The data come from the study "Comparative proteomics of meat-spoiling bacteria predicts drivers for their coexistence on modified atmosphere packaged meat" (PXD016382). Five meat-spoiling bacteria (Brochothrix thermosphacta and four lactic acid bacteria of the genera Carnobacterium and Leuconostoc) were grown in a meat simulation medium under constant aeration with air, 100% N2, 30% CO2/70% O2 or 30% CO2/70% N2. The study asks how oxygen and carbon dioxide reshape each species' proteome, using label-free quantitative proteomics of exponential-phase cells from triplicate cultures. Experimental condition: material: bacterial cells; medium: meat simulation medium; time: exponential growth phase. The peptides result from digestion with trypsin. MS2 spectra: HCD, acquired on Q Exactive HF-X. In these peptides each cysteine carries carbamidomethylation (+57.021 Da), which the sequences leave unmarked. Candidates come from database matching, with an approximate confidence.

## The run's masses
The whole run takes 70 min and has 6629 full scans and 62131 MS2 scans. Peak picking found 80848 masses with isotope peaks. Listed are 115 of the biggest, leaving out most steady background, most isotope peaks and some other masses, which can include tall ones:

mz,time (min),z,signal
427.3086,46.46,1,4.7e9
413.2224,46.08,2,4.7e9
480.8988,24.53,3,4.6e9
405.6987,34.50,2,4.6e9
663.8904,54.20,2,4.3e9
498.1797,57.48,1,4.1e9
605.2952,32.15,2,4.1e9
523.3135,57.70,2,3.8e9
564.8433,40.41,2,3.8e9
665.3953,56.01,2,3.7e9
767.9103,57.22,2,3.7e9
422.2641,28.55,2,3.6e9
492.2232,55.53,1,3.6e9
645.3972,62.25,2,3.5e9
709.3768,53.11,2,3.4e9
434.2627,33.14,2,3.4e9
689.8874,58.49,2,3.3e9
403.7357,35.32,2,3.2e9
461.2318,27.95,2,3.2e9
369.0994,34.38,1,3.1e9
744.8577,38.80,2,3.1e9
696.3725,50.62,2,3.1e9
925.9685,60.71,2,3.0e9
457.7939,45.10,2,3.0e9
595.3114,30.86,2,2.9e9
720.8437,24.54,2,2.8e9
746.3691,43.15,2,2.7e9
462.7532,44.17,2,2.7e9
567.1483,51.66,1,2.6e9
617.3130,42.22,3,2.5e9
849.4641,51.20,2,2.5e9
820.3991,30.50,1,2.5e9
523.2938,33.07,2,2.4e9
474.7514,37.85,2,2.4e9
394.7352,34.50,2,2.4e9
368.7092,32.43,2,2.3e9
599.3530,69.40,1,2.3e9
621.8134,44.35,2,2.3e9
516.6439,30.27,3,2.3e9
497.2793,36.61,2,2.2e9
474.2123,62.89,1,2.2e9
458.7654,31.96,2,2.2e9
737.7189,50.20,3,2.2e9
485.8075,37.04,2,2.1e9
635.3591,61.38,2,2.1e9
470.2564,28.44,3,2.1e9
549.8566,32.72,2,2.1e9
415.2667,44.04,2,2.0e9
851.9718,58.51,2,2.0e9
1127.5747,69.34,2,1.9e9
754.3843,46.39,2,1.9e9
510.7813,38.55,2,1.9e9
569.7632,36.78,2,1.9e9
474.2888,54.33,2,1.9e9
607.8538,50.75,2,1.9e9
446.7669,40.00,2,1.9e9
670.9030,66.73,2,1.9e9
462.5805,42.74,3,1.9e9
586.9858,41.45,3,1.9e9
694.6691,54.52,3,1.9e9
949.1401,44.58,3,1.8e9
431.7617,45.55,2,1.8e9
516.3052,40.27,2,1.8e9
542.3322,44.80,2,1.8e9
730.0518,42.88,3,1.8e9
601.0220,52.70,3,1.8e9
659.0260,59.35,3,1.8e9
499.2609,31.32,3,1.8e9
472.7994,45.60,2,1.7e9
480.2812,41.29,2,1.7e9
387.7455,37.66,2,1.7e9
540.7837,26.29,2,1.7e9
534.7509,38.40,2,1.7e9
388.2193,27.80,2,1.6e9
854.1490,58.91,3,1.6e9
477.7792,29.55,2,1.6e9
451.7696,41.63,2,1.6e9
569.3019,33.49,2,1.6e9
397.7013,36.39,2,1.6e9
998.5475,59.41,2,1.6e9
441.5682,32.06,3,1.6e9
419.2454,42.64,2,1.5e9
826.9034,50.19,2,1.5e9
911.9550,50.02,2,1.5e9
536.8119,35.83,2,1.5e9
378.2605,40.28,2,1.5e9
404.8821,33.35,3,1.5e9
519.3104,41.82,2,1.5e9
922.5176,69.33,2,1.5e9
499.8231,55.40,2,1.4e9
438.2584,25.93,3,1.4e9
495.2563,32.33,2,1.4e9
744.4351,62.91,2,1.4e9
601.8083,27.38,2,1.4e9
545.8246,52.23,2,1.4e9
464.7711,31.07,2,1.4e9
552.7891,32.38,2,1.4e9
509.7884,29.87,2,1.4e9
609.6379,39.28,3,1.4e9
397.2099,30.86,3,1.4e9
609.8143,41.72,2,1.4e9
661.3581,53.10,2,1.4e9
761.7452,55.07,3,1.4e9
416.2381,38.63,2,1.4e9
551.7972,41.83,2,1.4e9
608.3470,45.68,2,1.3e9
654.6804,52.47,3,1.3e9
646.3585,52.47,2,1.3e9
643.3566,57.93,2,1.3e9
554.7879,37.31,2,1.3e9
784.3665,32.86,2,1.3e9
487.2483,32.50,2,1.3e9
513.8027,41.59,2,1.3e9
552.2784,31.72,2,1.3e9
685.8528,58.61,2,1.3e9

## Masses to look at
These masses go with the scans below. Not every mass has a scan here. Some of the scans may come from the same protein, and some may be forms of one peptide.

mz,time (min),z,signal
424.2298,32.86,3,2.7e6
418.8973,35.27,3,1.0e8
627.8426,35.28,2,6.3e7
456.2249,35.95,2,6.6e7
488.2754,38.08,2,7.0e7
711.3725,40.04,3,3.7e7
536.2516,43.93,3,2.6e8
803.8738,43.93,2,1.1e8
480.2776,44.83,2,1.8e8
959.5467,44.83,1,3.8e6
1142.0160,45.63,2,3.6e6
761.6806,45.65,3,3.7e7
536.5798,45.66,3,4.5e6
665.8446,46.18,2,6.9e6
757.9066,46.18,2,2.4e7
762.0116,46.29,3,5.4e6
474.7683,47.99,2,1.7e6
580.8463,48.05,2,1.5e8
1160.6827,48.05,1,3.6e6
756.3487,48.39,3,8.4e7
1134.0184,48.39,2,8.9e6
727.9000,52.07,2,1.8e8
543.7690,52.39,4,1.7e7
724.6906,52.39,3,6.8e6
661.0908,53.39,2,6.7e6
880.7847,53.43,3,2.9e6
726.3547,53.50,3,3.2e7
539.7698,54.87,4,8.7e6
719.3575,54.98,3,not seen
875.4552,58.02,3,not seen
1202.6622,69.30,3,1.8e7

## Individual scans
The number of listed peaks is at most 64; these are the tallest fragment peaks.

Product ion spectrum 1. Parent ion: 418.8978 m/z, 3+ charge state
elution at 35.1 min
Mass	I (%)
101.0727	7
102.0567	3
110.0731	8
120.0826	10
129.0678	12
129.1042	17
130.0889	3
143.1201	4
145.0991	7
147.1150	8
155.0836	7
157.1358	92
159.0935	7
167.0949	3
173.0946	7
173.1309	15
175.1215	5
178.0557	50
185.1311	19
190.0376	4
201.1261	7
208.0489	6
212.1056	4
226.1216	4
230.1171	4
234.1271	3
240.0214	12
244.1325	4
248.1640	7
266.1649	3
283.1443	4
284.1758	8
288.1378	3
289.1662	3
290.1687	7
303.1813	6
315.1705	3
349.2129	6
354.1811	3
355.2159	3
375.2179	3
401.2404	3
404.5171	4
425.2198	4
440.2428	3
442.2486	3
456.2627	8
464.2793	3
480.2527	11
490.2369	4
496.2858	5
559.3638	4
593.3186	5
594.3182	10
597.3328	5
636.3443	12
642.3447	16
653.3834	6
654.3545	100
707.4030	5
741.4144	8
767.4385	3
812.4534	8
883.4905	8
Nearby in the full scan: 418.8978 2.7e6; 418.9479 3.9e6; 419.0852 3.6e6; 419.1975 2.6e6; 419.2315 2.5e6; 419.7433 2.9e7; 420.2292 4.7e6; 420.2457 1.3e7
Labelled peaks: 147.1150 = y1, 284.1758 = y2, 355.2159 = y3, 456.2627 = y4, 642.3447 = y5, 741.4144 = y6, 812.4534 = y7, 883.4905 = y8, 442.2486 = y8++, 129.0678 = b2, 129.1042 = y1-H2O, 130.0889 = y1-NH3, 266.1649 = y2-H2O, 283.1443 = b4-H2O, 354.1811 = b5-H2O, 425.2198 = b6-H2O, 101.0727 = a2, 110.0731 = immonium H, 159.0935 = immonium W
Peptide call: AGATAAAVWTAHK
Probability correct: 98%
Probably co-isolated: AIGTFTTK, 2+, precursor 419.74. Ions: 185.1311 = b2, 248.1640 = y2, 349.2129 = y3, 496.2858 = y4, 597.3328 = y5, 654.3545 = y6, 767.4385 = y7

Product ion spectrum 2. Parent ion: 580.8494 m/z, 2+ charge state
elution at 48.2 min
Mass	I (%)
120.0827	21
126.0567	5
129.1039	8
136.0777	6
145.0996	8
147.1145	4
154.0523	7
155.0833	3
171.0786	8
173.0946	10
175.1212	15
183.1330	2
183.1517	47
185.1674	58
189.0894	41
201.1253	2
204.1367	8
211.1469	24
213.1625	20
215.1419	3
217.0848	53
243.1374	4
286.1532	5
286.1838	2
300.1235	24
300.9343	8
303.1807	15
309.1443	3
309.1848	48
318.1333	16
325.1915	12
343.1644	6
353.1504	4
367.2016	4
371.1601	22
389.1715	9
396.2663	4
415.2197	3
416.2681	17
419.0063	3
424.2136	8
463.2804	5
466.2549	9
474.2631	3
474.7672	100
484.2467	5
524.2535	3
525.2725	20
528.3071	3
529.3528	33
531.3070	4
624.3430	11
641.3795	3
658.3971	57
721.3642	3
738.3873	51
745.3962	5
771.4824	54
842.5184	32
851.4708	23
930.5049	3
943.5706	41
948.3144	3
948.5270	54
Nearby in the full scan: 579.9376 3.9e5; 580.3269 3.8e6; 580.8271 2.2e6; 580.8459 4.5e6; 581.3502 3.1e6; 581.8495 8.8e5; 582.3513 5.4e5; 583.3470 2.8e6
Labelled peaks: 147.1145 = y1, 204.1367 = y2, 367.2016 = y3, 525.2725 = y5, 624.3430 = y6, 738.3873 = y7, 851.4708 = y8, 948.5270 = y9, 474.7672 = y9++, 531.3070 = y10++, 213.1625 = b2, 129.1039 = y1-H2O, 721.3642 = y7-NH3, 466.2549 = y9-NH3++, 185.1674 = a2, 325.1915 = int(PLN), 136.0777 = immonium Y
Peptide call: VLPLNVTGYGK
Probability correct: 90%
Probably co-isolated: SETALELIQR, 2+, precursor 580.33. Ions: 175.1212 = y1, 217.0848 = b2, 303.1807 = y2, 318.1333 = b3, 389.1715 = b4, 416.2681 = y3, 529.3528 = y4, 658.3971 = y5, 771.4824 = y6, 842.5184 = y7, 943.5706 = y8

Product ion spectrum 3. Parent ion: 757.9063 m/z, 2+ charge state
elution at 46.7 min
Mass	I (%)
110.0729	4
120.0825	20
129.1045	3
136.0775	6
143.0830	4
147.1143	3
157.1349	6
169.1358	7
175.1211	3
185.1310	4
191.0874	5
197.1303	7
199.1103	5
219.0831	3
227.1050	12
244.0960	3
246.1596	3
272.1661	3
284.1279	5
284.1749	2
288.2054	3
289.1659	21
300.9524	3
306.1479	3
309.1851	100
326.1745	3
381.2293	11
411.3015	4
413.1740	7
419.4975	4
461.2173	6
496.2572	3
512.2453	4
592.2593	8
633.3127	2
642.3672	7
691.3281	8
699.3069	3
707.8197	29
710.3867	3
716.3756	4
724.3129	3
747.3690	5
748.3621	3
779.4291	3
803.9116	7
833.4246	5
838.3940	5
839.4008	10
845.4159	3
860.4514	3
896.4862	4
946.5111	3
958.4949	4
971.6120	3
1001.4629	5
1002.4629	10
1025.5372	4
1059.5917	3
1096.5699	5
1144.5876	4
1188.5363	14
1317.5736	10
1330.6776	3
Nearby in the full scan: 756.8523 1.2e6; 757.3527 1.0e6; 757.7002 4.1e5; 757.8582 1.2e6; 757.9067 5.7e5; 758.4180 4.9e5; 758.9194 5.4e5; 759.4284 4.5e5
Labelled peaks: 147.1143 = y1, 284.1749 = y2, 381.2293 = y3, 496.2572 = y4, 710.3867 = y6, 896.4862 = y8, 1025.5372 = y9, 1096.5699 = y10, 1330.6776 = y12, 185.1310 = b2, 272.1661 = b3, 129.1045 = y1-H2O, 157.1349 = a2, 110.0729 = immonium H, 120.0825 = immonium F
Peptide call: AISFAESVTIDPHK
Probability correct: 99%
Probably co-isolated: VPEGEYFVMGDNR, 2+, precursor 756.85. Ions: 175.1211 = y1, 197.1303 = b2, 289.1659 = y2, 326.1745 = b3, 461.2173 = y4, 592.2593 = y5, 691.3281 = y6, 838.3940 = y7, 1001.4629 = y8

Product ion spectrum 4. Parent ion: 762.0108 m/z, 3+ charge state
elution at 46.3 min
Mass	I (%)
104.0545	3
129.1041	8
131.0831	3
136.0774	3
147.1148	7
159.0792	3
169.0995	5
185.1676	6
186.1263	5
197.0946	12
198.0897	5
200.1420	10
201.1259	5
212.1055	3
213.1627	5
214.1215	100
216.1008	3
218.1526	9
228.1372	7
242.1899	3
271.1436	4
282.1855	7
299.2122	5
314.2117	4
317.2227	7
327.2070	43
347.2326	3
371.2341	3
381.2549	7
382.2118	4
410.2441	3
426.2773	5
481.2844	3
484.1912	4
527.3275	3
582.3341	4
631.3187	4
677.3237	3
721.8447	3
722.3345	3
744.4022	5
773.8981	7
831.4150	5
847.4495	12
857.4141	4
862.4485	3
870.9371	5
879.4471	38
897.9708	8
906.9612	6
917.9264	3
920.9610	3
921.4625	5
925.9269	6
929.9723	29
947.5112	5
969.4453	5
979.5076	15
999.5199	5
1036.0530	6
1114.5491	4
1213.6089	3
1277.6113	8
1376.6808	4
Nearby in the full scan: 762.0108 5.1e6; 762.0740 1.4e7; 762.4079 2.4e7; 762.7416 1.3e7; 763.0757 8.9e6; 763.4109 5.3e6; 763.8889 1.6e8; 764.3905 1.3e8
Labelled peaks: 147.1148 = y1, 317.2227 = y3, 857.4141 = y7, 1213.6089 = y10, 722.3345 = y12++, 925.9269 = y15++, 969.4453 = y16++, 159.0792 = b2, 216.1008 = b3, 129.1041 = y1-H2O, 299.2122 = y3-H2O, 198.0897 = b3-H2O, 131.0831 = a2, 104.0545 = immonium M, 136.0774 = immonium Y
Peptide call: ASGMSPYM[Oxidation]N[Deamidated]DKEVFDDYAVK
Probability correct: 75%

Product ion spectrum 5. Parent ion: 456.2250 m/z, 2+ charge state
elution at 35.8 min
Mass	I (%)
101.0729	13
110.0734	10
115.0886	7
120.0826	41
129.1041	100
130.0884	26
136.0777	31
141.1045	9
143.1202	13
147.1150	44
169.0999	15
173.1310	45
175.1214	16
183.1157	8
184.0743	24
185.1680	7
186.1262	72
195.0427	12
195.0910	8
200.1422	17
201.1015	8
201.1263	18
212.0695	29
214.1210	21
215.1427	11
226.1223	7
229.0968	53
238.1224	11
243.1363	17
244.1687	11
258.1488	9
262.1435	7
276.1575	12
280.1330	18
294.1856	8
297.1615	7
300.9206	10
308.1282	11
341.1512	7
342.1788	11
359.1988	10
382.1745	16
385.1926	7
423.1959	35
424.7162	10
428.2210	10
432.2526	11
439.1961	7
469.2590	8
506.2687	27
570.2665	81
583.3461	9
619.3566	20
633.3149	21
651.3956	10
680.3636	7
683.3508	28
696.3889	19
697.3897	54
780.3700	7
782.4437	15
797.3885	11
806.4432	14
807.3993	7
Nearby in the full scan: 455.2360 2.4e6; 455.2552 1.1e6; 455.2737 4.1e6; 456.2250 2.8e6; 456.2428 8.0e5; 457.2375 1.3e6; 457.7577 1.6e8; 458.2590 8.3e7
Labelled peaks: 147.1150 = y1, 276.1575 = y2, 423.1959 = y3, 570.2665 = y4, 683.3508 = y5, 797.3885 = y6, 229.0968 = b2, 342.1788 = b3, 129.1041 = y1-H2O, 130.0884 = y1-NH3, 258.1488 = y2-H2O, 359.1988 = y3-CH4SO, 506.2687 = y4-CH4SO, 619.3566 = y5-CH4SO, 780.3700 = y6-NH3, 212.0695 = b2-NH3, 201.1015 = a2, 120.0826 = immonium F
Peptide call: NNIFM[Oxidation]EK
Probability correct: 99%

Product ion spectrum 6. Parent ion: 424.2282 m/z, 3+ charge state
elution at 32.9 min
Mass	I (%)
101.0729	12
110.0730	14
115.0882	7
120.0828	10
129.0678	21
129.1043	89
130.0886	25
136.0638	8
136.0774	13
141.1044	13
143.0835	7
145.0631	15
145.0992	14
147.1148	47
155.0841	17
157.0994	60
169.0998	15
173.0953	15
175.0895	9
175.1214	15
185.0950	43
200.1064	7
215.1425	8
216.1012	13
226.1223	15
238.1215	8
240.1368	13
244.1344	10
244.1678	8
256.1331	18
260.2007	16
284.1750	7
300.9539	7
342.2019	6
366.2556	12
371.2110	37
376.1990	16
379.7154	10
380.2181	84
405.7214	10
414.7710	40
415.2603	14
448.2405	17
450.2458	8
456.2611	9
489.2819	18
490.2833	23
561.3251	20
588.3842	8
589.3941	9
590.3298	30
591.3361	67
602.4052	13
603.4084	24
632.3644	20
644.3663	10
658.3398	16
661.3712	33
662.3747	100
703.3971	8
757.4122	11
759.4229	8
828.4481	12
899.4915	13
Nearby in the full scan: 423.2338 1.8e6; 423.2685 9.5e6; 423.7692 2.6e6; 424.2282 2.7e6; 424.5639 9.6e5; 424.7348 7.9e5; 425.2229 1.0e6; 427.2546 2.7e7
Against scan 1, this peptide measures about 15.99 Da heavier. The peaks in common include that scan's b2, y1, y2 and y4. Shifted by that mass, divided by the ion's charge: scan 1's y5 to 658.3398, y6 to 757.4122, y7 to 828.4481, y8 to 899.4915, y8++ to 450.2458.
Labelled peaks: 147.1148 = y1, 284.1750 = y2, 456.2611 = y4, 658.3398 = y5, 757.4122 = y6, 828.4481 = y7, 899.4915 = y8, 450.2458 = y8++, 129.0678 = b2, 200.1064 = b3, 129.1043 = y1-H2O, 130.0886 = y1-NH3, 405.7214 = y7-H2O++, 101.0729 = a2, 110.0730 = immonium H
Peptide call: AGATAAAVW[Oxidation]TAHK
Probability correct: 75%

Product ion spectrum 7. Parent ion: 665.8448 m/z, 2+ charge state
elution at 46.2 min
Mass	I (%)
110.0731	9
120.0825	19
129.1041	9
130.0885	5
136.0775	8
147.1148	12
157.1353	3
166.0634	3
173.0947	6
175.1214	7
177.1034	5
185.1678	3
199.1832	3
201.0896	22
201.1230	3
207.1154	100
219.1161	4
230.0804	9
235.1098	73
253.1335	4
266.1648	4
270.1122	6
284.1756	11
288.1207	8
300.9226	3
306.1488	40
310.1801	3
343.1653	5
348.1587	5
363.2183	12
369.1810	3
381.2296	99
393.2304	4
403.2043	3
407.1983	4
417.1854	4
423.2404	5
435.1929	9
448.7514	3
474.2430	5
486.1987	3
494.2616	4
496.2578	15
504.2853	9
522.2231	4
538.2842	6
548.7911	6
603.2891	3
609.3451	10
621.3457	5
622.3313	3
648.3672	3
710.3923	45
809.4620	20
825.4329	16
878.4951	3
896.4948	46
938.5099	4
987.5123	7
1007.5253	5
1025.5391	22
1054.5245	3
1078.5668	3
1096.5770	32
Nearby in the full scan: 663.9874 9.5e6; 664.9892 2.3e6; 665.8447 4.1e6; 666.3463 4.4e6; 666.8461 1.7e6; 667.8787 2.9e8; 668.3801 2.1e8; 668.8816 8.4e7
Relative to scan 3, the neutral mass is about 184.12 Da lighter. The two peak together, so the shorter may have broken off the longer in the ion source. Shared peaks include that scan's y1, y2, y3, y4, y6, y8, y9 and y10.
Labelled peaks: 147.1148 = y1, 284.1756 = y2, 381.2296 = y3, 496.2578 = y4, 609.3451 = y5, 710.3923 = y6, 809.4620 = y7, 896.4948 = y8, 448.7514 = y8++, 1025.5391 = y9, 1096.5770 = y10, 548.7911 = y10++, 622.3313 = y11++, 235.1098 = b2, 306.1488 = b3, 435.1929 = b4, 522.2231 = b5, 129.1041 = y1-H2O, 130.0885 = y1-NH3, 266.1648 = y2-H2O, 363.2183 = y3-H2O, 1007.5253 = y9-H2O, 1078.5668 = y10-H2O, 417.1854 = b4-H2O, 603.2891 = b6-H2O, 207.1154 = a2, 407.1983 = a4, 173.0947 = int(AE-CO), 201.0896 = int(AE), 219.1161 = int(FA), 270.1122 = int(AES-H2O), 288.1207 = int(AES), 348.1587 = int(FAE), 110.0731 = immonium H, 120.0825 = immonium F
Peptide call: SFAESVTIDPHK
Probability correct: 99%

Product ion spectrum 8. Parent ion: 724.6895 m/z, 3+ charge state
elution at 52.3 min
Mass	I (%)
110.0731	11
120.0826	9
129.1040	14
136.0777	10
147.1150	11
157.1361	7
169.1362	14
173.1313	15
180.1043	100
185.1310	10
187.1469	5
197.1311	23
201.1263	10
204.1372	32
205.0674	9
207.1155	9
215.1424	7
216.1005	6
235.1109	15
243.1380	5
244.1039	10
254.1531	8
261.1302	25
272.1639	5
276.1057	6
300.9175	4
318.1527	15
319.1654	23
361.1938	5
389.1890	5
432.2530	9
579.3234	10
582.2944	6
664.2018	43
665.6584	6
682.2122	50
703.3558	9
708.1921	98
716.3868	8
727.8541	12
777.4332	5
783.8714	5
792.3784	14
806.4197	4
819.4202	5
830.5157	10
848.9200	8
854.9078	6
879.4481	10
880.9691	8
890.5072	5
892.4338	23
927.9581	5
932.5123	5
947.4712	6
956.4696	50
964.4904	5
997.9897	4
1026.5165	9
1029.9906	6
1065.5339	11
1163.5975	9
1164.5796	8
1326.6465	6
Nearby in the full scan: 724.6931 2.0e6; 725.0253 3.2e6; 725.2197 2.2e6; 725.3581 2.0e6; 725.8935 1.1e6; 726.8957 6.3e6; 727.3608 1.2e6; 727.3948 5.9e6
Labelled peaks: 147.1150 = y1, 204.1372 = y2, 319.1654 = y3, 432.2530 = y4, 579.3234 = y5, 716.3868 = y6, 879.4481 = y7, 1026.5165 = y8, 582.2944 = y9++, 1326.6465 = y10, 727.8541 = y12++, 792.3784 = y13++, 848.9200 = y14++, 892.4338 = y15++, 927.9581 = y16++, 956.4696 = y17++, 1029.9906 = y18++, 261.1302 = b2, 318.1527 = b3, 389.1890 = b4, 129.1040 = y1-H2O, 783.8714 = y13-NH3++, 947.4712 = y17-H2O++, 997.9897 = y18-CH4SO++, 197.1311 = b2-CH4SO, 254.1531 = b3-CH4SO, 361.1938 = a4, 703.3558 = precursor-CH4SO+++, 216.1005 = int(GAS), 272.1639 = int(ASI), 276.1057 = int(M[Oxidation]GA), 110.0731 = immonium H, 120.0826 = immonium F, 136.0777 = immonium Y
Peptide call: LM[Oxidation]GASIEGAYHFYHFIDGK
Probability correct: 99%

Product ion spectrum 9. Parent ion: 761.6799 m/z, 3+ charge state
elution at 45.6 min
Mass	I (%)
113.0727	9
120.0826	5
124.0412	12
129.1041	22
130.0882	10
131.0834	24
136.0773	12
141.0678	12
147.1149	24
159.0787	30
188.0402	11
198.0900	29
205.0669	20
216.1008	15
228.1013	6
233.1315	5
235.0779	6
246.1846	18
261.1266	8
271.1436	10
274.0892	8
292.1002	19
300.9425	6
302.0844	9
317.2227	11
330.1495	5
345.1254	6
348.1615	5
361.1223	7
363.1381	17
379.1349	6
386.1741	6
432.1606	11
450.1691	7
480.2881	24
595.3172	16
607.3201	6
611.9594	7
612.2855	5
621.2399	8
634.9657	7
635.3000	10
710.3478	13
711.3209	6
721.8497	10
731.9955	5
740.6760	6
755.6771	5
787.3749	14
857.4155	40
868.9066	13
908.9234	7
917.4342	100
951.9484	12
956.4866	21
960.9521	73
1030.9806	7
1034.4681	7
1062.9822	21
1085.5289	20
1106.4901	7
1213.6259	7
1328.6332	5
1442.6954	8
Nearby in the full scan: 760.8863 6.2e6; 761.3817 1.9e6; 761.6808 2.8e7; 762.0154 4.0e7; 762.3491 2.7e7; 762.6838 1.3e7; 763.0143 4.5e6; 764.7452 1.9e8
Labelled peaks: 147.1149 = y1, 246.1846 = y2, 317.2227 = y3, 480.2881 = y4, 595.3172 = y5, 710.3478 = y6, 857.4155 = y7, 956.4866 = y8, 1085.5289 = y9, 1213.6259 = y10, 607.3201 = y10++, 1442.6954 = y12, 721.8497 = y12++, 787.3749 = y13++, 868.9066 = y14++, 917.4342 = y15++, 960.9521 = y16++, 1034.4681 = y17++, 1062.9822 = y18++, 1106.4901 = y19++, 159.0787 = b2, 216.1008 = b3, 363.1381 = b4, 450.1691 = b5, 129.1041 = y1-H2O, 130.0882 = y1-NH3, 908.9234 = y15-NH3++, 951.9484 = y16-H2O++, 1030.9806 = y18-CH4SO++, 141.0678 = b2-H2O, 198.0900 = b3-H2O, 345.1254 = b4-H2O, 386.1741 = b5-CH4SO, 432.1606 = b5-H2O, 131.0834 = a2, 755.6771 = precursor-H2O+++, 205.0669 = int(GM[Oxidation]), 233.1315 = int(PY-CO), 235.0779 = int(M[Oxidation]S), 261.1266 = int(PY), 274.0892 = int(SGM[Oxidation]-H2O), 292.1002 = int(SGM[Oxidation]), 330.1495 = int(SPY-H2O), 348.1615 = int(SPY), 361.1223 = int(MND), 379.1349 = int(SGM[Oxidation]S), 621.2399 = int(PYMND), 120.0826 = immonium F, 136.0773 = immonium Y
Peptide call: ASGM[Oxidation]SPYMNDKEVFDDYAVK
Probability correct: 99%

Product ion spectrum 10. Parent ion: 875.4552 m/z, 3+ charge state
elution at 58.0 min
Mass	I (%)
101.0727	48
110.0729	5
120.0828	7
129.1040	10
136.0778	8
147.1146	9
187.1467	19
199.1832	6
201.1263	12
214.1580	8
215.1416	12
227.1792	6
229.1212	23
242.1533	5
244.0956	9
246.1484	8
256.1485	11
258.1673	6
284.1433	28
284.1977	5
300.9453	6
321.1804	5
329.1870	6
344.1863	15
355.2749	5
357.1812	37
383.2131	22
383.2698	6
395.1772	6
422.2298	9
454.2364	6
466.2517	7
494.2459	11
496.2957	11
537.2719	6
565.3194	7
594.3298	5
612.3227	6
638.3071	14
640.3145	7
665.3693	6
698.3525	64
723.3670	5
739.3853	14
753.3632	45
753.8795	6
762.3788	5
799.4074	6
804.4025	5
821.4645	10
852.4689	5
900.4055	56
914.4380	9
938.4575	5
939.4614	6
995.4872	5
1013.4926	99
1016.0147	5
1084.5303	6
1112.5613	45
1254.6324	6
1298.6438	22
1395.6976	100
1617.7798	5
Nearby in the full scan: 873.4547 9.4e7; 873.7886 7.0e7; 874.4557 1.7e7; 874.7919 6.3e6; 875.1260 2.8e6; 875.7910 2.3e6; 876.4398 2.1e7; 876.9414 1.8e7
Labelled peaks: 147.1146 = y1, 537.2719 = y4, 799.4074 = y6, 914.4380 = y7, 1013.4926 = y8, 1016.0147 = y17++, 1084.5303 = y18++, 215.1416 = b2, 344.1863 = b3, 594.3298 = b5, 665.3693 = b6, 129.1040 = y1-H2O, 995.4872 = y8-H2O, 187.1467 = a2, 110.0729 = immonium H, 120.0828 = immonium F, 136.0778 = immonium Y
Peptide call: TIELHALTKPDFNMVDYVFNEK
Probability correct: 45%
Other possibilities: TIEIHALTKPDFNMVDYVFNEK 45%

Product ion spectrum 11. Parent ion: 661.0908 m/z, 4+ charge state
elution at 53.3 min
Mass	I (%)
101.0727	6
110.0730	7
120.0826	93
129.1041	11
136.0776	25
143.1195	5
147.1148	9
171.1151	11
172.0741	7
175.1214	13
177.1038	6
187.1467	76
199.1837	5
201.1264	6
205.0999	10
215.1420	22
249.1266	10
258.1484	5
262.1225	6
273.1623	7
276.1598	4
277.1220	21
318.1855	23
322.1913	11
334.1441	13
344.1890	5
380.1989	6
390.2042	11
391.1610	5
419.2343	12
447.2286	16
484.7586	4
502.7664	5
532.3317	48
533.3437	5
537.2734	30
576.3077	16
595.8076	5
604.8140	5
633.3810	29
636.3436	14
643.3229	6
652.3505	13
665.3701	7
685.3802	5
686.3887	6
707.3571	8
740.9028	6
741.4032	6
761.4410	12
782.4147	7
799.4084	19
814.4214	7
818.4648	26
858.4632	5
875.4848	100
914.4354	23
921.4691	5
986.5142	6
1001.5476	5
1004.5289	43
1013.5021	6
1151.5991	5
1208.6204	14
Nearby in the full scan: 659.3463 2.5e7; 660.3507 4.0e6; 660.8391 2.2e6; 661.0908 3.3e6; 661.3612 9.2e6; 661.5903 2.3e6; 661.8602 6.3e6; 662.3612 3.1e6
Labelled peaks: 147.1148 = y1, 276.1598 = y2, 390.2042 = y3, 537.2734 = y4, 636.3436 = y5, 799.4084 = y6, 914.4354 = y7, 1013.5021 = y8, 215.1420 = b2, 344.1890 = b3, 665.3701 = b6, 740.9028 = b13++, 814.4214 = b14++, 576.3077 = b15+++, 921.4691 = b16++, 129.1041 = y1-H2O, 258.1484 = y2-H2O, 187.1467 = a2, 322.1913 = int(LHA), 380.1989 = int(ELH), 110.0730 = immonium H, 120.0826 = immonium F, 136.0776 = immonium Y, 741.4032 = b13++ M+1
Peptide call: TIELHALTKPDFNM[Oxidation]VDYVFNEK with an M+1 precursor
Probability correct: 50%
Other possibilities: TIEIHALTKPDFNM[Oxidation]VDYVFNEK with an M+1 precursor 50%

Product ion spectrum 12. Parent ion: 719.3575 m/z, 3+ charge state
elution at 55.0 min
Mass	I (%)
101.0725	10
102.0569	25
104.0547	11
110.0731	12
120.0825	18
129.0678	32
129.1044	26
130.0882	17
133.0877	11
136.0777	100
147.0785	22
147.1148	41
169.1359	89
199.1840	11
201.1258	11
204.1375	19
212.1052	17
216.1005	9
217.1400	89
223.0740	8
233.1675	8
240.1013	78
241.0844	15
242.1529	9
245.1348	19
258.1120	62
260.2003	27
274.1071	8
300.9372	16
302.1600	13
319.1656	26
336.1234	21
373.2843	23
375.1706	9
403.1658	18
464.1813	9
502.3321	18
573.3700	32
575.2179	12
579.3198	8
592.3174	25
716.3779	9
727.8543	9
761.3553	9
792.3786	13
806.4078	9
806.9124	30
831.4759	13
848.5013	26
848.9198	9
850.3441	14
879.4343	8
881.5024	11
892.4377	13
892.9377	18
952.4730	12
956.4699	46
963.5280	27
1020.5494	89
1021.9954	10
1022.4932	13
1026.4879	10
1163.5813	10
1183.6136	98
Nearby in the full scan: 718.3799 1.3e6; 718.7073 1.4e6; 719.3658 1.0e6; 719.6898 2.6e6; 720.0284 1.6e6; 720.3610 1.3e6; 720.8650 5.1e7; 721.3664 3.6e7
Relative to scan 8, this peptide measures about 16.00 Da lighter. Recurring here: that scan's y3, y5, y6, y12++, y13++, y14++, y15++ and y17++. Shifted by that mass, divided by the ion's charge: scan 8's b2 to 245.1348, b3 to 302.1600, y18++ to 1021.9954.
Labelled peaks: 147.1148 = y1, 204.1375 = y2, 319.1656 = y3, 579.3198 = y5, 716.3779 = y6, 1163.5813 = y9, 727.8543 = y12++, 792.3786 = y13++, 848.9198 = y14++, 892.4377 = y15++, 956.4699 = y17++, 1021.9954 = y18++, 245.1348 = b2, 302.1600 = b3, 129.1044 = y1-H2O, 130.0882 = y1-NH3, 217.1400 = a2, 216.1005 = int(GAS), 240.1013 = int(EGA-H2O), 258.1120 = int(EGA), 102.0569 = immonium E, 104.0547 = immonium M, 110.0731 = immonium H, 120.0825 = immonium F, 136.0777 = immonium Y, 892.9377 = y15++ M+1, 1022.4932 = y18++ M+1
Peptide call: LMGASIEGAYHFYHFIDGK
Probability correct: 99%

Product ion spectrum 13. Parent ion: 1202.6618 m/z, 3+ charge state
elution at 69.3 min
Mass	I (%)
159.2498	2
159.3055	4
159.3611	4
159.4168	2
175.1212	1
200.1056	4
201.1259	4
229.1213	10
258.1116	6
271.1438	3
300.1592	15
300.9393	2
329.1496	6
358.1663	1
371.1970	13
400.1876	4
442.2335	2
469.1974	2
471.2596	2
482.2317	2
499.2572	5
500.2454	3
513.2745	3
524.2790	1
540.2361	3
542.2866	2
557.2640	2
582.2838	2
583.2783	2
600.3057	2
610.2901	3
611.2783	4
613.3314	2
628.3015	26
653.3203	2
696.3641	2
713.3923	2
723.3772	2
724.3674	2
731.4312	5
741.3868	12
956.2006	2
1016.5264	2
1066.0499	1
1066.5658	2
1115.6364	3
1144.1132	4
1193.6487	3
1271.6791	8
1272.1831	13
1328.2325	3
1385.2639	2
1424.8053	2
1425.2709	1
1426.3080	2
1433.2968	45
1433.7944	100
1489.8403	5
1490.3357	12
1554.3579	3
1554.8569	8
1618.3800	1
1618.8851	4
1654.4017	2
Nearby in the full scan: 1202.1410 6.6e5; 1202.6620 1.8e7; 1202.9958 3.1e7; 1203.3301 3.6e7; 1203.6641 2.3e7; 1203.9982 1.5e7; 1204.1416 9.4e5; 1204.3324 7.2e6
Labelled peaks: 175.1212 = y1, 731.4312 = y6, 1016.5264 = y18++, 1066.0499 = y19++, 1144.1132 = y21++, 1193.6487 = y22++, 1271.6791 = y24++, 1328.2325 = y25++, 1433.2968 = y27++, 1489.8403 = y28++, 1554.3579 = y29++, 1618.3800 = y30++, 229.1213 = b2, 300.1592 = b3, 371.1970 = b4, 499.2572 = b5, 628.3015 = b6, 741.3868 = b7, 482.2317 = b5-NH3, 610.2901 = b6-H2O, 611.2783 = b6-NH3, 723.3772 = b7-H2O, 201.1259 = a2, 471.2596 = a5, 600.3057 = a6, 713.3923 = a7, 200.1056 = int(AQ), 258.1116 = int(QE), 271.1438 = int(AAQ), 329.1496 = int(AQE), 400.1876 = int(AAQE), 442.2335 = int(AQEI), 1272.1831 = y24++ M+1, 1433.7944 = y27++ M+1, 1490.3357 = y28++ M+1, 1554.8569 = y29++ M+1, 1618.8851 = y30++ M+1
Peptide call: DLAAQEIPILGVVGVVGSTEEGQIDRIDQMIALR
Probability correct: 90%

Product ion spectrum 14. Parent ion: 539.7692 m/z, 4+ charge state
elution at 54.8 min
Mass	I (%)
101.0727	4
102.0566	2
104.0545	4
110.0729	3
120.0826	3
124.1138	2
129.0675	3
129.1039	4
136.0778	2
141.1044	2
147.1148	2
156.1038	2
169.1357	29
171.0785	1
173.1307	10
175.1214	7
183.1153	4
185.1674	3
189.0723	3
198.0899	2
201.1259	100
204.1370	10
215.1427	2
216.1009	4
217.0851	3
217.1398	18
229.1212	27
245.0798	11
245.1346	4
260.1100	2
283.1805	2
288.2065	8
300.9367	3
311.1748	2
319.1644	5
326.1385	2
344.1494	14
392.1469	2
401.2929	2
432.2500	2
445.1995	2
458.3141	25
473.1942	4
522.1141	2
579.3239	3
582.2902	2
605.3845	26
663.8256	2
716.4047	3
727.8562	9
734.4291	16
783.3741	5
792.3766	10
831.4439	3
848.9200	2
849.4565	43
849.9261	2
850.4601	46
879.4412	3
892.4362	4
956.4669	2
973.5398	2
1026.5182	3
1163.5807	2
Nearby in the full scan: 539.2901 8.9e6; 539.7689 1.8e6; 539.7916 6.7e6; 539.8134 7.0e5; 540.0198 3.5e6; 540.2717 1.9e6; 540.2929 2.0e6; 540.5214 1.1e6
The same neutral mass as scan 12, in a different charge state and at about the same time. Shared peaks include scan 12's y3, y5, y9, y12++, y13++, y14++, y15++ and y17++.
Labelled peaks: 147.1148 = y1, 204.1370 = y2, 319.1644 = y3, 432.2500 = y4, 579.3239 = y5, 879.4412 = y7, 1026.5182 = y8, 1163.5807 = y9, 582.2902 = y9++, 663.8256 = y10++, 727.8562 = y12++, 792.3766 = y13++, 848.9200 = y14++, 892.4362 = y15++, 956.4669 = y17++, 245.1346 = b2, 129.1039 = y1-H2O, 783.3741 = y13-H2O++, 217.1398 = a2, 102.0566 = immonium E, 104.0545 = immonium M, 110.0729 = immonium H, 120.0826 = immonium F, 136.0778 = immonium Y
Peptide call: LMGASIEGAYHFYHFIDGK
Probability correct: 99%
Probably co-isolated: DLDEFGIIR, 2+, precursor 539.29. Ions: 175.1214 = y1, 229.1212 = b2, 288.2065 = y2, 344.1494 = b3, 401.2929 = y3, 458.3141 = y4, 473.1942 = b4, 605.3845 = y5, 734.4291 = y6, 849.4565 = y7

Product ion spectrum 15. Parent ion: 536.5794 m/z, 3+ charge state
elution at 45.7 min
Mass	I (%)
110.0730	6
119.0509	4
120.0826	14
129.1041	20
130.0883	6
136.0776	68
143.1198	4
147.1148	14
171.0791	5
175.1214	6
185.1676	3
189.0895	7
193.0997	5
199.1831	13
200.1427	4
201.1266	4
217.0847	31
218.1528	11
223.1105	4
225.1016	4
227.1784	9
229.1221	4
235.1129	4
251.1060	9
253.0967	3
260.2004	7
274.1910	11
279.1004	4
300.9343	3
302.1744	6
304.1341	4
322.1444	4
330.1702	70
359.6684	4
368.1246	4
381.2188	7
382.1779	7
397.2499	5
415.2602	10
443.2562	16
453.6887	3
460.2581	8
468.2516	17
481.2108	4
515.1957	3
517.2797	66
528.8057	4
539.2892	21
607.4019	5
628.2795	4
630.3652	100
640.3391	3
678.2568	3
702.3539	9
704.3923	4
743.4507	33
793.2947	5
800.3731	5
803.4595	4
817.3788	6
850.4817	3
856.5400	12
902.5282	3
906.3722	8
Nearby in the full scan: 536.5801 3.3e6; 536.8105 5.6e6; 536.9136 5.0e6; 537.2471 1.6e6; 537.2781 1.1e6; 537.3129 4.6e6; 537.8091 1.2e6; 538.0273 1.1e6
Labelled peaks: 147.1148 = y1, 218.1528 = y2, 381.2188 = y3, 468.2516 = y4, 539.2892 = y5, 702.3539 = y6, 817.3788 = y7, 229.1221 = b2, 481.2108 = b4, 628.2795 = b5, 906.3722 = b7, 453.6887 = b7++, 129.1041 = y1-H2O, 130.0883 = y1-NH3, 200.1427 = y2-H2O, 201.1266 = a2, 304.1341 = int(YAS-H2O), 322.1444 = int(YAS), 368.1246 = int(N[Deamidated]HD), 515.1957 = int(N[Deamidated]HDF), 110.0730 = immonium H, 120.0826 = immonium F, 136.0776 = immonium Y
Peptide call: LN[Deamidated]HDFYDYASYAK
Probability correct: 95%

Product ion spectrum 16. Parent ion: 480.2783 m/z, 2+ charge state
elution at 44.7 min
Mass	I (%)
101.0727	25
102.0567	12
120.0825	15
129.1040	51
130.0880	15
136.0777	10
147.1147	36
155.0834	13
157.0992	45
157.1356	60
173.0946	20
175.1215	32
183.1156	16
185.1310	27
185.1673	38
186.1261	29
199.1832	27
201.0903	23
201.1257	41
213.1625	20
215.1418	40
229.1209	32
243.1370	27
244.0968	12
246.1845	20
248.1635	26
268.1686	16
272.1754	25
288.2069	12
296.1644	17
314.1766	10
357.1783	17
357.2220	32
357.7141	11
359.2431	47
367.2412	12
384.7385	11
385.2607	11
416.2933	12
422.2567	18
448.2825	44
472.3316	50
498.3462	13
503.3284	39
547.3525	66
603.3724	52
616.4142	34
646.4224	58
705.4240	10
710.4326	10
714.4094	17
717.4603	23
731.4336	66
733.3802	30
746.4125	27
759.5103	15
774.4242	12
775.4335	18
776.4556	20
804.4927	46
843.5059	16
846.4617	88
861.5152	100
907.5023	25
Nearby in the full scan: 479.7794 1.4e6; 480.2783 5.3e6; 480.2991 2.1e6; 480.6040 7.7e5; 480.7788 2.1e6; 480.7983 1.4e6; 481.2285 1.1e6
Labelled peaks: 175.1215 = y1, 288.2069 = y2, 359.2431 = y3, 472.3316 = y4, 603.3724 = y5, 731.4336 = y6, 846.4617 = y7, 229.1209 = b2, 357.1783 = b3, 714.4094 = y6-NH3, 201.1257 = a2, 101.0727 = immonium Q
Peptide call: IDQMIALR
Probability correct: 99%

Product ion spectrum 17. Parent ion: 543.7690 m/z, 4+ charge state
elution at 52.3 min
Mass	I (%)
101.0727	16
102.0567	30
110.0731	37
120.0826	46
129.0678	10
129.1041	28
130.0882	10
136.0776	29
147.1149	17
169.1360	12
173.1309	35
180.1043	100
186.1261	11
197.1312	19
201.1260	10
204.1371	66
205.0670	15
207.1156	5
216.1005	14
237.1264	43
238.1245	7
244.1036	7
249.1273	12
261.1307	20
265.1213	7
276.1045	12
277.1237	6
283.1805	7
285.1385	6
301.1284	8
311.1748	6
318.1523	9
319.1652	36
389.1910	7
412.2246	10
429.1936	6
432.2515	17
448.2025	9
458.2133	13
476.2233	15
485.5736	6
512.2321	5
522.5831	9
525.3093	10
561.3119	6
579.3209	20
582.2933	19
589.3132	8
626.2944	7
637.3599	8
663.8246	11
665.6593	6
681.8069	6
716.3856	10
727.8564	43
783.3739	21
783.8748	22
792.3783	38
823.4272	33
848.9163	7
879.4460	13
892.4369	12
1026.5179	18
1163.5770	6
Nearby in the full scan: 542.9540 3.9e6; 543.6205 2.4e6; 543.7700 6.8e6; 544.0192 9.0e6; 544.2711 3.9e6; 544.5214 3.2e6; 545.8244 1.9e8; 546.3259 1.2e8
The same neutral mass as scan 8, at another charge and at about the same time. Shared peaks include that scan's y6, y7, y8, y9++, y12++, y13++, y14++ and y15++.
Labelled peaks: 147.1149 = y1, 204.1371 = y2, 319.1652 = y3, 432.2515 = y4, 579.3209 = y5, 716.3856 = y6, 879.4460 = y7, 1026.5179 = y8, 1163.5770 = y9, 582.2933 = y9++, 663.8246 = y10++, 727.8564 = y12++, 485.5736 = y12+++, 792.3783 = y13++, 848.9163 = y14++, 892.4369 = y15++, 261.1307 = b2, 318.1523 = b3, 389.1910 = b4, 476.2233 = b5, 589.3132 = b6, 129.1041 = y1-H2O, 130.0882 = y1-NH3, 186.1261 = y2-H2O, 561.3119 = y5-H2O, 783.3739 = y13-H2O++, 197.1312 = b2-CH4SO, 412.2246 = b5-CH4SO, 458.2133 = b5-H2O, 525.3093 = b6-CH4SO, 101.0727 = int(GA-CO), 129.0678 = int(GA), 173.1309 = int(SI-CO), 201.1260 = int(SI), 205.0670 = int(M[Oxidation]G), 216.1005 = int(GAS), 276.1045 = int(M[Oxidation]GA), 285.1385 = int(HF), 429.1936 = int(GAYH), 448.2025 = int(YHF), 102.0567 = immonium E, 110.0731 = immonium H, 120.0826 = immonium F, 136.0776 = immonium Y, 783.8748 = y13-H2O++ M+1
Peptide call: LM[Oxidation]GASIEGAYHFYHFIDGK
Probability correct: 99%

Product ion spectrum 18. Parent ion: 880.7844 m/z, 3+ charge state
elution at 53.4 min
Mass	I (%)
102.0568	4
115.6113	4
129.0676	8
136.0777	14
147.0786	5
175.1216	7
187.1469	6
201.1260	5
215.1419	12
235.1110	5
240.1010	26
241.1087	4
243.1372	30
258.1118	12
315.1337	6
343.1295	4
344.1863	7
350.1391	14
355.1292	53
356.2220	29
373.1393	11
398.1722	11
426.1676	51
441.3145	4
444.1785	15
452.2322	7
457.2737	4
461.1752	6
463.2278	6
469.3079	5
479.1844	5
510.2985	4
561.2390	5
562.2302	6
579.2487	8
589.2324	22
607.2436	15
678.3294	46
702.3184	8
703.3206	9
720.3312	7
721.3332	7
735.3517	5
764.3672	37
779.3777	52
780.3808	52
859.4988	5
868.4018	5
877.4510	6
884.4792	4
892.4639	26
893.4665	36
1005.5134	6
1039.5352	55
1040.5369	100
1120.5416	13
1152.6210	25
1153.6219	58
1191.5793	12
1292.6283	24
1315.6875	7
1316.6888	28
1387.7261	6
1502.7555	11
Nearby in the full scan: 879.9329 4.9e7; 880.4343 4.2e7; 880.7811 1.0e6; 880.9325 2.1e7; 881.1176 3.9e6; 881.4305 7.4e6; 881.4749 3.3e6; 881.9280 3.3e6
Labelled peaks: 215.1419 = b2, 344.1863 = b3, 457.2737 = b4, 702.3184 = y11-H2O++, 187.1469 = a2, 136.0777 = immonium Y
Peptide call: TIELHALTKPDFNM[Oxidation]VDYVFNEK
Probability correct: 30%
Other possibilities: TIEIHALTKPDFNM[Oxidation]VDYVFNEK 30%

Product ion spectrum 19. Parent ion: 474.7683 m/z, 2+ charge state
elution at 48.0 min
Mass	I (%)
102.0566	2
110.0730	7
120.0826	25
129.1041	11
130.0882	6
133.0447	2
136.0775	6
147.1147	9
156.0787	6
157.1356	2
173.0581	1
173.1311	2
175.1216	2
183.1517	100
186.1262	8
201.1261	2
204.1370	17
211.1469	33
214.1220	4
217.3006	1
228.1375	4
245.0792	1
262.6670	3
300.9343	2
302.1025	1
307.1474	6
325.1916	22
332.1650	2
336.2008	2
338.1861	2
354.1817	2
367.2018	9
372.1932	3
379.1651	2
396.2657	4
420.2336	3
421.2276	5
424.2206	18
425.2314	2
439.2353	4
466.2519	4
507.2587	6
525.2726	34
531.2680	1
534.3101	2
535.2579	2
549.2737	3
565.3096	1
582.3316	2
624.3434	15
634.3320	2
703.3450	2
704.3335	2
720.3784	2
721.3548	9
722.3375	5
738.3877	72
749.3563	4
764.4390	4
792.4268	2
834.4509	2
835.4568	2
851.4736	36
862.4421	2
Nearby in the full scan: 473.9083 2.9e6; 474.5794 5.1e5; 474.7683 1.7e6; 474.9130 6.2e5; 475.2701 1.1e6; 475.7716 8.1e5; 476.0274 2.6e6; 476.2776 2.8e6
Against scan 2, this peptide measures about 212.16 Da lighter. Recurring here: scan 2's y1, y2, y3, y5, y6, y7 and y8.
Labelled peaks: 147.1147 = y1, 204.1370 = y2, 367.2018 = y3, 424.2206 = y4, 525.2726 = y5, 624.3434 = y6, 738.3877 = y7, 851.4736 = y8, 211.1469 = b2, 325.1916 = b3, 582.3316 = b6, 129.1041 = y1-H2O, 130.0882 = y1-NH3, 186.1262 = y2-H2O, 507.2587 = y5-H2O, 720.3784 = y7-H2O, 721.3548 = y7-NH3, 834.4509 = y8-NH3, 565.3096 = b6-NH3, 183.1517 = a2, 466.2519 = precursor-NH3++, 173.1311 = int(VT-CO), 201.1261 = int(VT), 214.1220 = int(NV), 228.1375 = int(LN), 372.1932 = int(NVTG), 379.1651 = int(TGYG), 136.0775 = immonium Y, 835.4568 = y8-NH3 M+1
Peptide call: PLNVTGYGK
Probability correct: 99%

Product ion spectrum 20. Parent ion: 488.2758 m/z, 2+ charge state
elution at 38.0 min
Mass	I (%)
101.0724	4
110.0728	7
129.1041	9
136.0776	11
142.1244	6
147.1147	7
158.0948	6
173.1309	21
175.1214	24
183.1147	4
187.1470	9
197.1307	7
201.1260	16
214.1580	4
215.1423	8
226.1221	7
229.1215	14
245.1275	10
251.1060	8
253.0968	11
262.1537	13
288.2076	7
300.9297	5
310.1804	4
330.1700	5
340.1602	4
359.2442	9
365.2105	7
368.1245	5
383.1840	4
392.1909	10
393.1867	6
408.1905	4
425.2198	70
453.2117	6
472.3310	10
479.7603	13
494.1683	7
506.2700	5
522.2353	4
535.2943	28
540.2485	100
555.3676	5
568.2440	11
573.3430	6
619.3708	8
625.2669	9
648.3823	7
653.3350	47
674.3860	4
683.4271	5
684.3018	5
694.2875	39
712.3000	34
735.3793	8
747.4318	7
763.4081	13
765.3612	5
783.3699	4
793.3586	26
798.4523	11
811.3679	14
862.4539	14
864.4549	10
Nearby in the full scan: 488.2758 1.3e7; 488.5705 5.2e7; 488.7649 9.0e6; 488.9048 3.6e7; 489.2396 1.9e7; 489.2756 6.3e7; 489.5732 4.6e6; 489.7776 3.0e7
Relative to scan 16, this peptide measures about 16.00 Da heavier. Recurring here: that scan's b2, y1, y2, y3 and y4. Shifted by that mass: that scan's y5 to 619.3708, y6 to 747.4318, y7 to 862.4539.
Labelled peaks: 175.1214 = y1, 288.2076 = y2, 359.2442 = y3, 472.3310 = y4, 619.3708 = y5, 747.4318 = y6, 862.4539 = y7, 229.1215 = b2, 158.0948 = y1-NH3, 555.3676 = y5-CH4SO, 683.4271 = y6-CH4SO, 798.4523 = y7-CH4SO, 340.1602 = b3-NH3, 201.1260 = a2, 479.7603 = precursor-NH3++, 101.0724 = immonium Q
Peptide call: IDQM[Oxidation]IALR
Probability correct: 99%

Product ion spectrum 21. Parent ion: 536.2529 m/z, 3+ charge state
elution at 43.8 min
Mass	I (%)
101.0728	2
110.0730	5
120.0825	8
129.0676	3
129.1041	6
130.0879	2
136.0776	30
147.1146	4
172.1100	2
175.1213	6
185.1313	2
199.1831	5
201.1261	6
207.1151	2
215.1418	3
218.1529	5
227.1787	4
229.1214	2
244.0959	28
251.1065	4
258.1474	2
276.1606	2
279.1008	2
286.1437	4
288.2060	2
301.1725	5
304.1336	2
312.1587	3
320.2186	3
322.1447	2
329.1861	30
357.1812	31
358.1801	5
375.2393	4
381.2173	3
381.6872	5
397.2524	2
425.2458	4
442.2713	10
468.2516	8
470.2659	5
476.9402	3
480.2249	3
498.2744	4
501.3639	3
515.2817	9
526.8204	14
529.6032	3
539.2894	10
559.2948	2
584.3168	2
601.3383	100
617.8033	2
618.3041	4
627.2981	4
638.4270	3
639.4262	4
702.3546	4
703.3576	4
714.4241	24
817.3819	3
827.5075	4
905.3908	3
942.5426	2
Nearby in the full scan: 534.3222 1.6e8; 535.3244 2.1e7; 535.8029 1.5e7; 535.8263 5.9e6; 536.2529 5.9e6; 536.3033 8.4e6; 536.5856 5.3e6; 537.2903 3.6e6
Compared with scan 15, this peptide measures about 0.98 Da lighter. The peaks in common include that scan's y1, y2, y3, y4, y5, y6 and y7. Shifted by that mass: that scan's b4 to 480.2249, b5 to 627.2981, b7 to 905.3908.
Labelled peaks: 147.1146 = y1, 218.1529 = y2, 381.2173 = y3, 468.2516 = y4, 539.2894 = y5, 702.3546 = y6, 817.3819 = y7, 480.2249 = b4, 627.2981 = b5, 905.3908 = b7, 129.1041 = y1-H2O, 130.0879 = y1-NH3, 201.1261 = y2-NH3, 304.1336 = int(YAS-H2O), 322.1447 = int(YAS), 110.0730 = immonium H, 120.0825 = immonium F, 136.0776 = immonium Y
Peptide call: LNHDFYDYASYAK
Probability correct: 99%

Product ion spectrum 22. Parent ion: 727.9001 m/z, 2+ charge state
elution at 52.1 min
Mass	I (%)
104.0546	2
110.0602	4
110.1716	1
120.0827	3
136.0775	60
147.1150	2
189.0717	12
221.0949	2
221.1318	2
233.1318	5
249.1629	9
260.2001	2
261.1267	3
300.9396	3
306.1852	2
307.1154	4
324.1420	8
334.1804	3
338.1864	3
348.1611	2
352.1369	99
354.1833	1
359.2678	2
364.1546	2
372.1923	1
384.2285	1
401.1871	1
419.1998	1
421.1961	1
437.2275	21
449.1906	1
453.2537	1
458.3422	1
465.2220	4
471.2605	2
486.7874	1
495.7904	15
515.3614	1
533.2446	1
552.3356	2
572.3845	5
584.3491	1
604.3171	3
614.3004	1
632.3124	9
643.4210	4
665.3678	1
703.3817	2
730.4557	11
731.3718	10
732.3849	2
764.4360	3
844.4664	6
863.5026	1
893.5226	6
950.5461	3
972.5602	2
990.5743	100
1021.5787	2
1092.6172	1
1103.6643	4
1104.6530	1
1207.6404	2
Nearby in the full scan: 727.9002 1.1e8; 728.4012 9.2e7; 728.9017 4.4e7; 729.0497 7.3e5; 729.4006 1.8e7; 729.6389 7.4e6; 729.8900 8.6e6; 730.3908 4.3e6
Labelled peaks: 147.1150 = y1, 260.2001 = y2, 359.2678 = y3, 458.3422 = y4, 515.3614 = y5, 572.3845 = y6, 643.4210 = y7, 730.4557 = y8, 893.5226 = y9, 990.5743 = y10, 495.7904 = y10++, 1103.6643 = y11, 552.3356 = y11++, 189.0717 = b2, 352.1369 = b3, 465.2220 = b4, 972.5602 = y10-H2O, 486.7874 = y10-H2O++, 324.1420 = a3, 437.2275 = a4, 221.0949 = int(GY), 233.1318 = int(PY-CO), 261.1267 = int(PY), 334.1804 = int(GYI), 348.1611 = int(PYS), 419.1998 = int(PYSA), 533.2446 = int(PYSAGG), 104.0546 = immonium M, 136.0775 = immonium Y
Peptide call: MGYIPYSAGGVVIK
Probability correct: 99%
Probably co-isolated: FTDAASVVIVDYR, 2+, precursor 728.39. Ions: 338.1864 = y2, 364.1546 = b3, 665.3678 = y5, 764.4360 = y6, 950.5461 = y8, 1021.5787 = y9, 1092.6172 = y10, 1207.6404 = y11

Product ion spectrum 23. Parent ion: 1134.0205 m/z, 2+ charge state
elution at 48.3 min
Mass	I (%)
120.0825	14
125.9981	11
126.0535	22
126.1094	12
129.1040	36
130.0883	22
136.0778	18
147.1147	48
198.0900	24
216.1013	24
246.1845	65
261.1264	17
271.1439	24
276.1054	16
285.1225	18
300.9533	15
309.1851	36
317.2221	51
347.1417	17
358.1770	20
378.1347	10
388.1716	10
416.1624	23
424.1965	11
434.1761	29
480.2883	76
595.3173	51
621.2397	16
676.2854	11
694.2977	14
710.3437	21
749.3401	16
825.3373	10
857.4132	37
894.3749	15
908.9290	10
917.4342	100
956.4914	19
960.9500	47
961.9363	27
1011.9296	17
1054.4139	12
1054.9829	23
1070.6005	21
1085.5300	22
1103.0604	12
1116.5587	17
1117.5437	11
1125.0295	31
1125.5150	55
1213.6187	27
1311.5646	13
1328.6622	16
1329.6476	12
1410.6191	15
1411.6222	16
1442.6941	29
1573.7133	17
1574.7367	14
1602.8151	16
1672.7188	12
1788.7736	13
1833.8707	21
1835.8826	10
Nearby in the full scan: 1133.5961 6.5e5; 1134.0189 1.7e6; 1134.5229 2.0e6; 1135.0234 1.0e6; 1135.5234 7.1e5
Relative to scan 9, the neutral mass is about 15.99 Da lighter. Recurring here: scan 9's y6, y7, y8, y9, y10, y12, y15++ and y16++. Shifted by that mass, divided by the ion's charge: that scan's b4 to 347.1417, b5 to 434.1761, y18++ to 1054.9829.
Labelled peaks: 147.1147 = y1, 246.1845 = y2, 317.2221 = y3, 480.2883 = y4, 595.3173 = y5, 710.3437 = y6, 857.4132 = y7, 956.4914 = y8, 1085.5300 = y9, 1213.6187 = y10, 1328.6622 = y11, 1442.6941 = y12, 1833.8707 = y15, 917.4342 = y15++, 960.9500 = y16++, 1054.9829 = y18++, 216.1013 = b3, 347.1417 = b4, 434.1761 = b5, 694.2977 = b7, 825.3373 = b8, 1054.4139 = b10, 1311.5646 = b12, 1410.6191 = b13, 1672.7188 = b15, 894.3749 = b16++, 129.1040 = y1-H2O, 130.0883 = y1-NH3, 908.9290 = y15-NH3++, 198.0900 = b3-H2O, 416.1624 = b5-H2O, 676.2854 = b7-H2O, 1125.5150 = precursor-NH3++, 261.1264 = int(PY), 276.1054 = int(SGM), 358.1770 = int(NDK), 378.1347 = int(FDD), 621.2397 = int(PYMND), 749.3401 = int(PYMNDK), 120.0825 = immonium F, 136.0778 = immonium Y, 1411.6222 = b13 M+1
Peptide call: ASGMSPYMNDKEVFDDYAVK
Probability correct: 99%

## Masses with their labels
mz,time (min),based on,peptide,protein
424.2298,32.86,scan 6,AGATAAAVW[Oxidation]TAHK (uncertain),"tdc, if the peptide is right"
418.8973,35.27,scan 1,AGATAAAVWTAHK,tdc
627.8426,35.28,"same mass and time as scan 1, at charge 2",AGATAAAVWTAHK,tdc
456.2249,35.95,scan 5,NNIFM[Oxidation]EK,tdc
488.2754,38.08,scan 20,IDQM[Oxidation]IALR,tdc
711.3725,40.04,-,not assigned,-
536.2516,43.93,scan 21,LNHDFYDYASYAK,tdc
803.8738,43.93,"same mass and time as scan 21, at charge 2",LNHDFYDYASYAK,tdc
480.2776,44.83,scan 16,IDQMIALR,tdc
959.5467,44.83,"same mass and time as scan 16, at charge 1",IDQMIALR,tdc
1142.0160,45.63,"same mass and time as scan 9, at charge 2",ASGM[Oxidation]SPYMNDKEVFDDYAVK,tdc
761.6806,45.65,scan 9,ASGM[Oxidation]SPYMNDKEVFDDYAVK,tdc
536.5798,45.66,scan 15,LN[Deamidated]HDFYDYASYAK,tdc
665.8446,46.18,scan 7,SFAESVTIDPHK,tdc
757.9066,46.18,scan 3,AISFAESVTIDPHK,tdc
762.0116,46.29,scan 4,ASGMSPYM[Oxidation]N[Deamidated]DKEVFDDYAVK (uncertain),"tdc, if the peptide is right"
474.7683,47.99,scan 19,PLNVTGYGK,tdc
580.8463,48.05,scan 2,VLPLNVTGYGK,tdc
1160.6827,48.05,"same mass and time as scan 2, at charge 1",VLPLNVTGYGK,tdc
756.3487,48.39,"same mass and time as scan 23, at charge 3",ASGMSPYMNDKEVFDDYAVK,tdc
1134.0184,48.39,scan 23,ASGMSPYMNDKEVFDDYAVK,tdc
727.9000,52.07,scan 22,MGYIPYSAGGVVIK,tdc
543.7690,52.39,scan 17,LM[Oxidation]GASIEGAYHFYHFIDGK,tdc
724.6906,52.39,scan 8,LM[Oxidation]GASIEGAYHFYHFIDGK,tdc
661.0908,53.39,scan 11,TIELHALTKPDFNM[Oxidation]VDYVFNEK with an M+1 precursor (I or L uncertain),tdc
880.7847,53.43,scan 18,TIELHALTKPDFNM[Oxidation]VDYVFNEK (only a guess),"tdc, if the peptide is right"
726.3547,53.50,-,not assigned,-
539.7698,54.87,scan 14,LMGASIEGAYHFYHFIDGK,tdc
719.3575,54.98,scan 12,LMGASIEGAYHFYHFIDGK,tdc
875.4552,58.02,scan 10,TIELHALTKPDFNMVDYVFNEK (I or L uncertain),tdc
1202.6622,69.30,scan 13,DLAAQEIPILGVVGVVGSTEEGQIDRIDQMIALR,tdc

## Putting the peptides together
- Scans 1, 2, 3, 5, 7, 8, 9, 10, 11, 12, 13, 14, 15, 16, 17, 19, 20, 21, 22 and 23: 13 peptides of Tyrosine decarboxylase (tdc, A0AAW9K3Z8). These scans cover residues 279-312, 358-364, 378-405, 441-483, 491-512, 523-535 and 584-603 of its 618 residues. Scans 4, 6 and 18 may belong here too.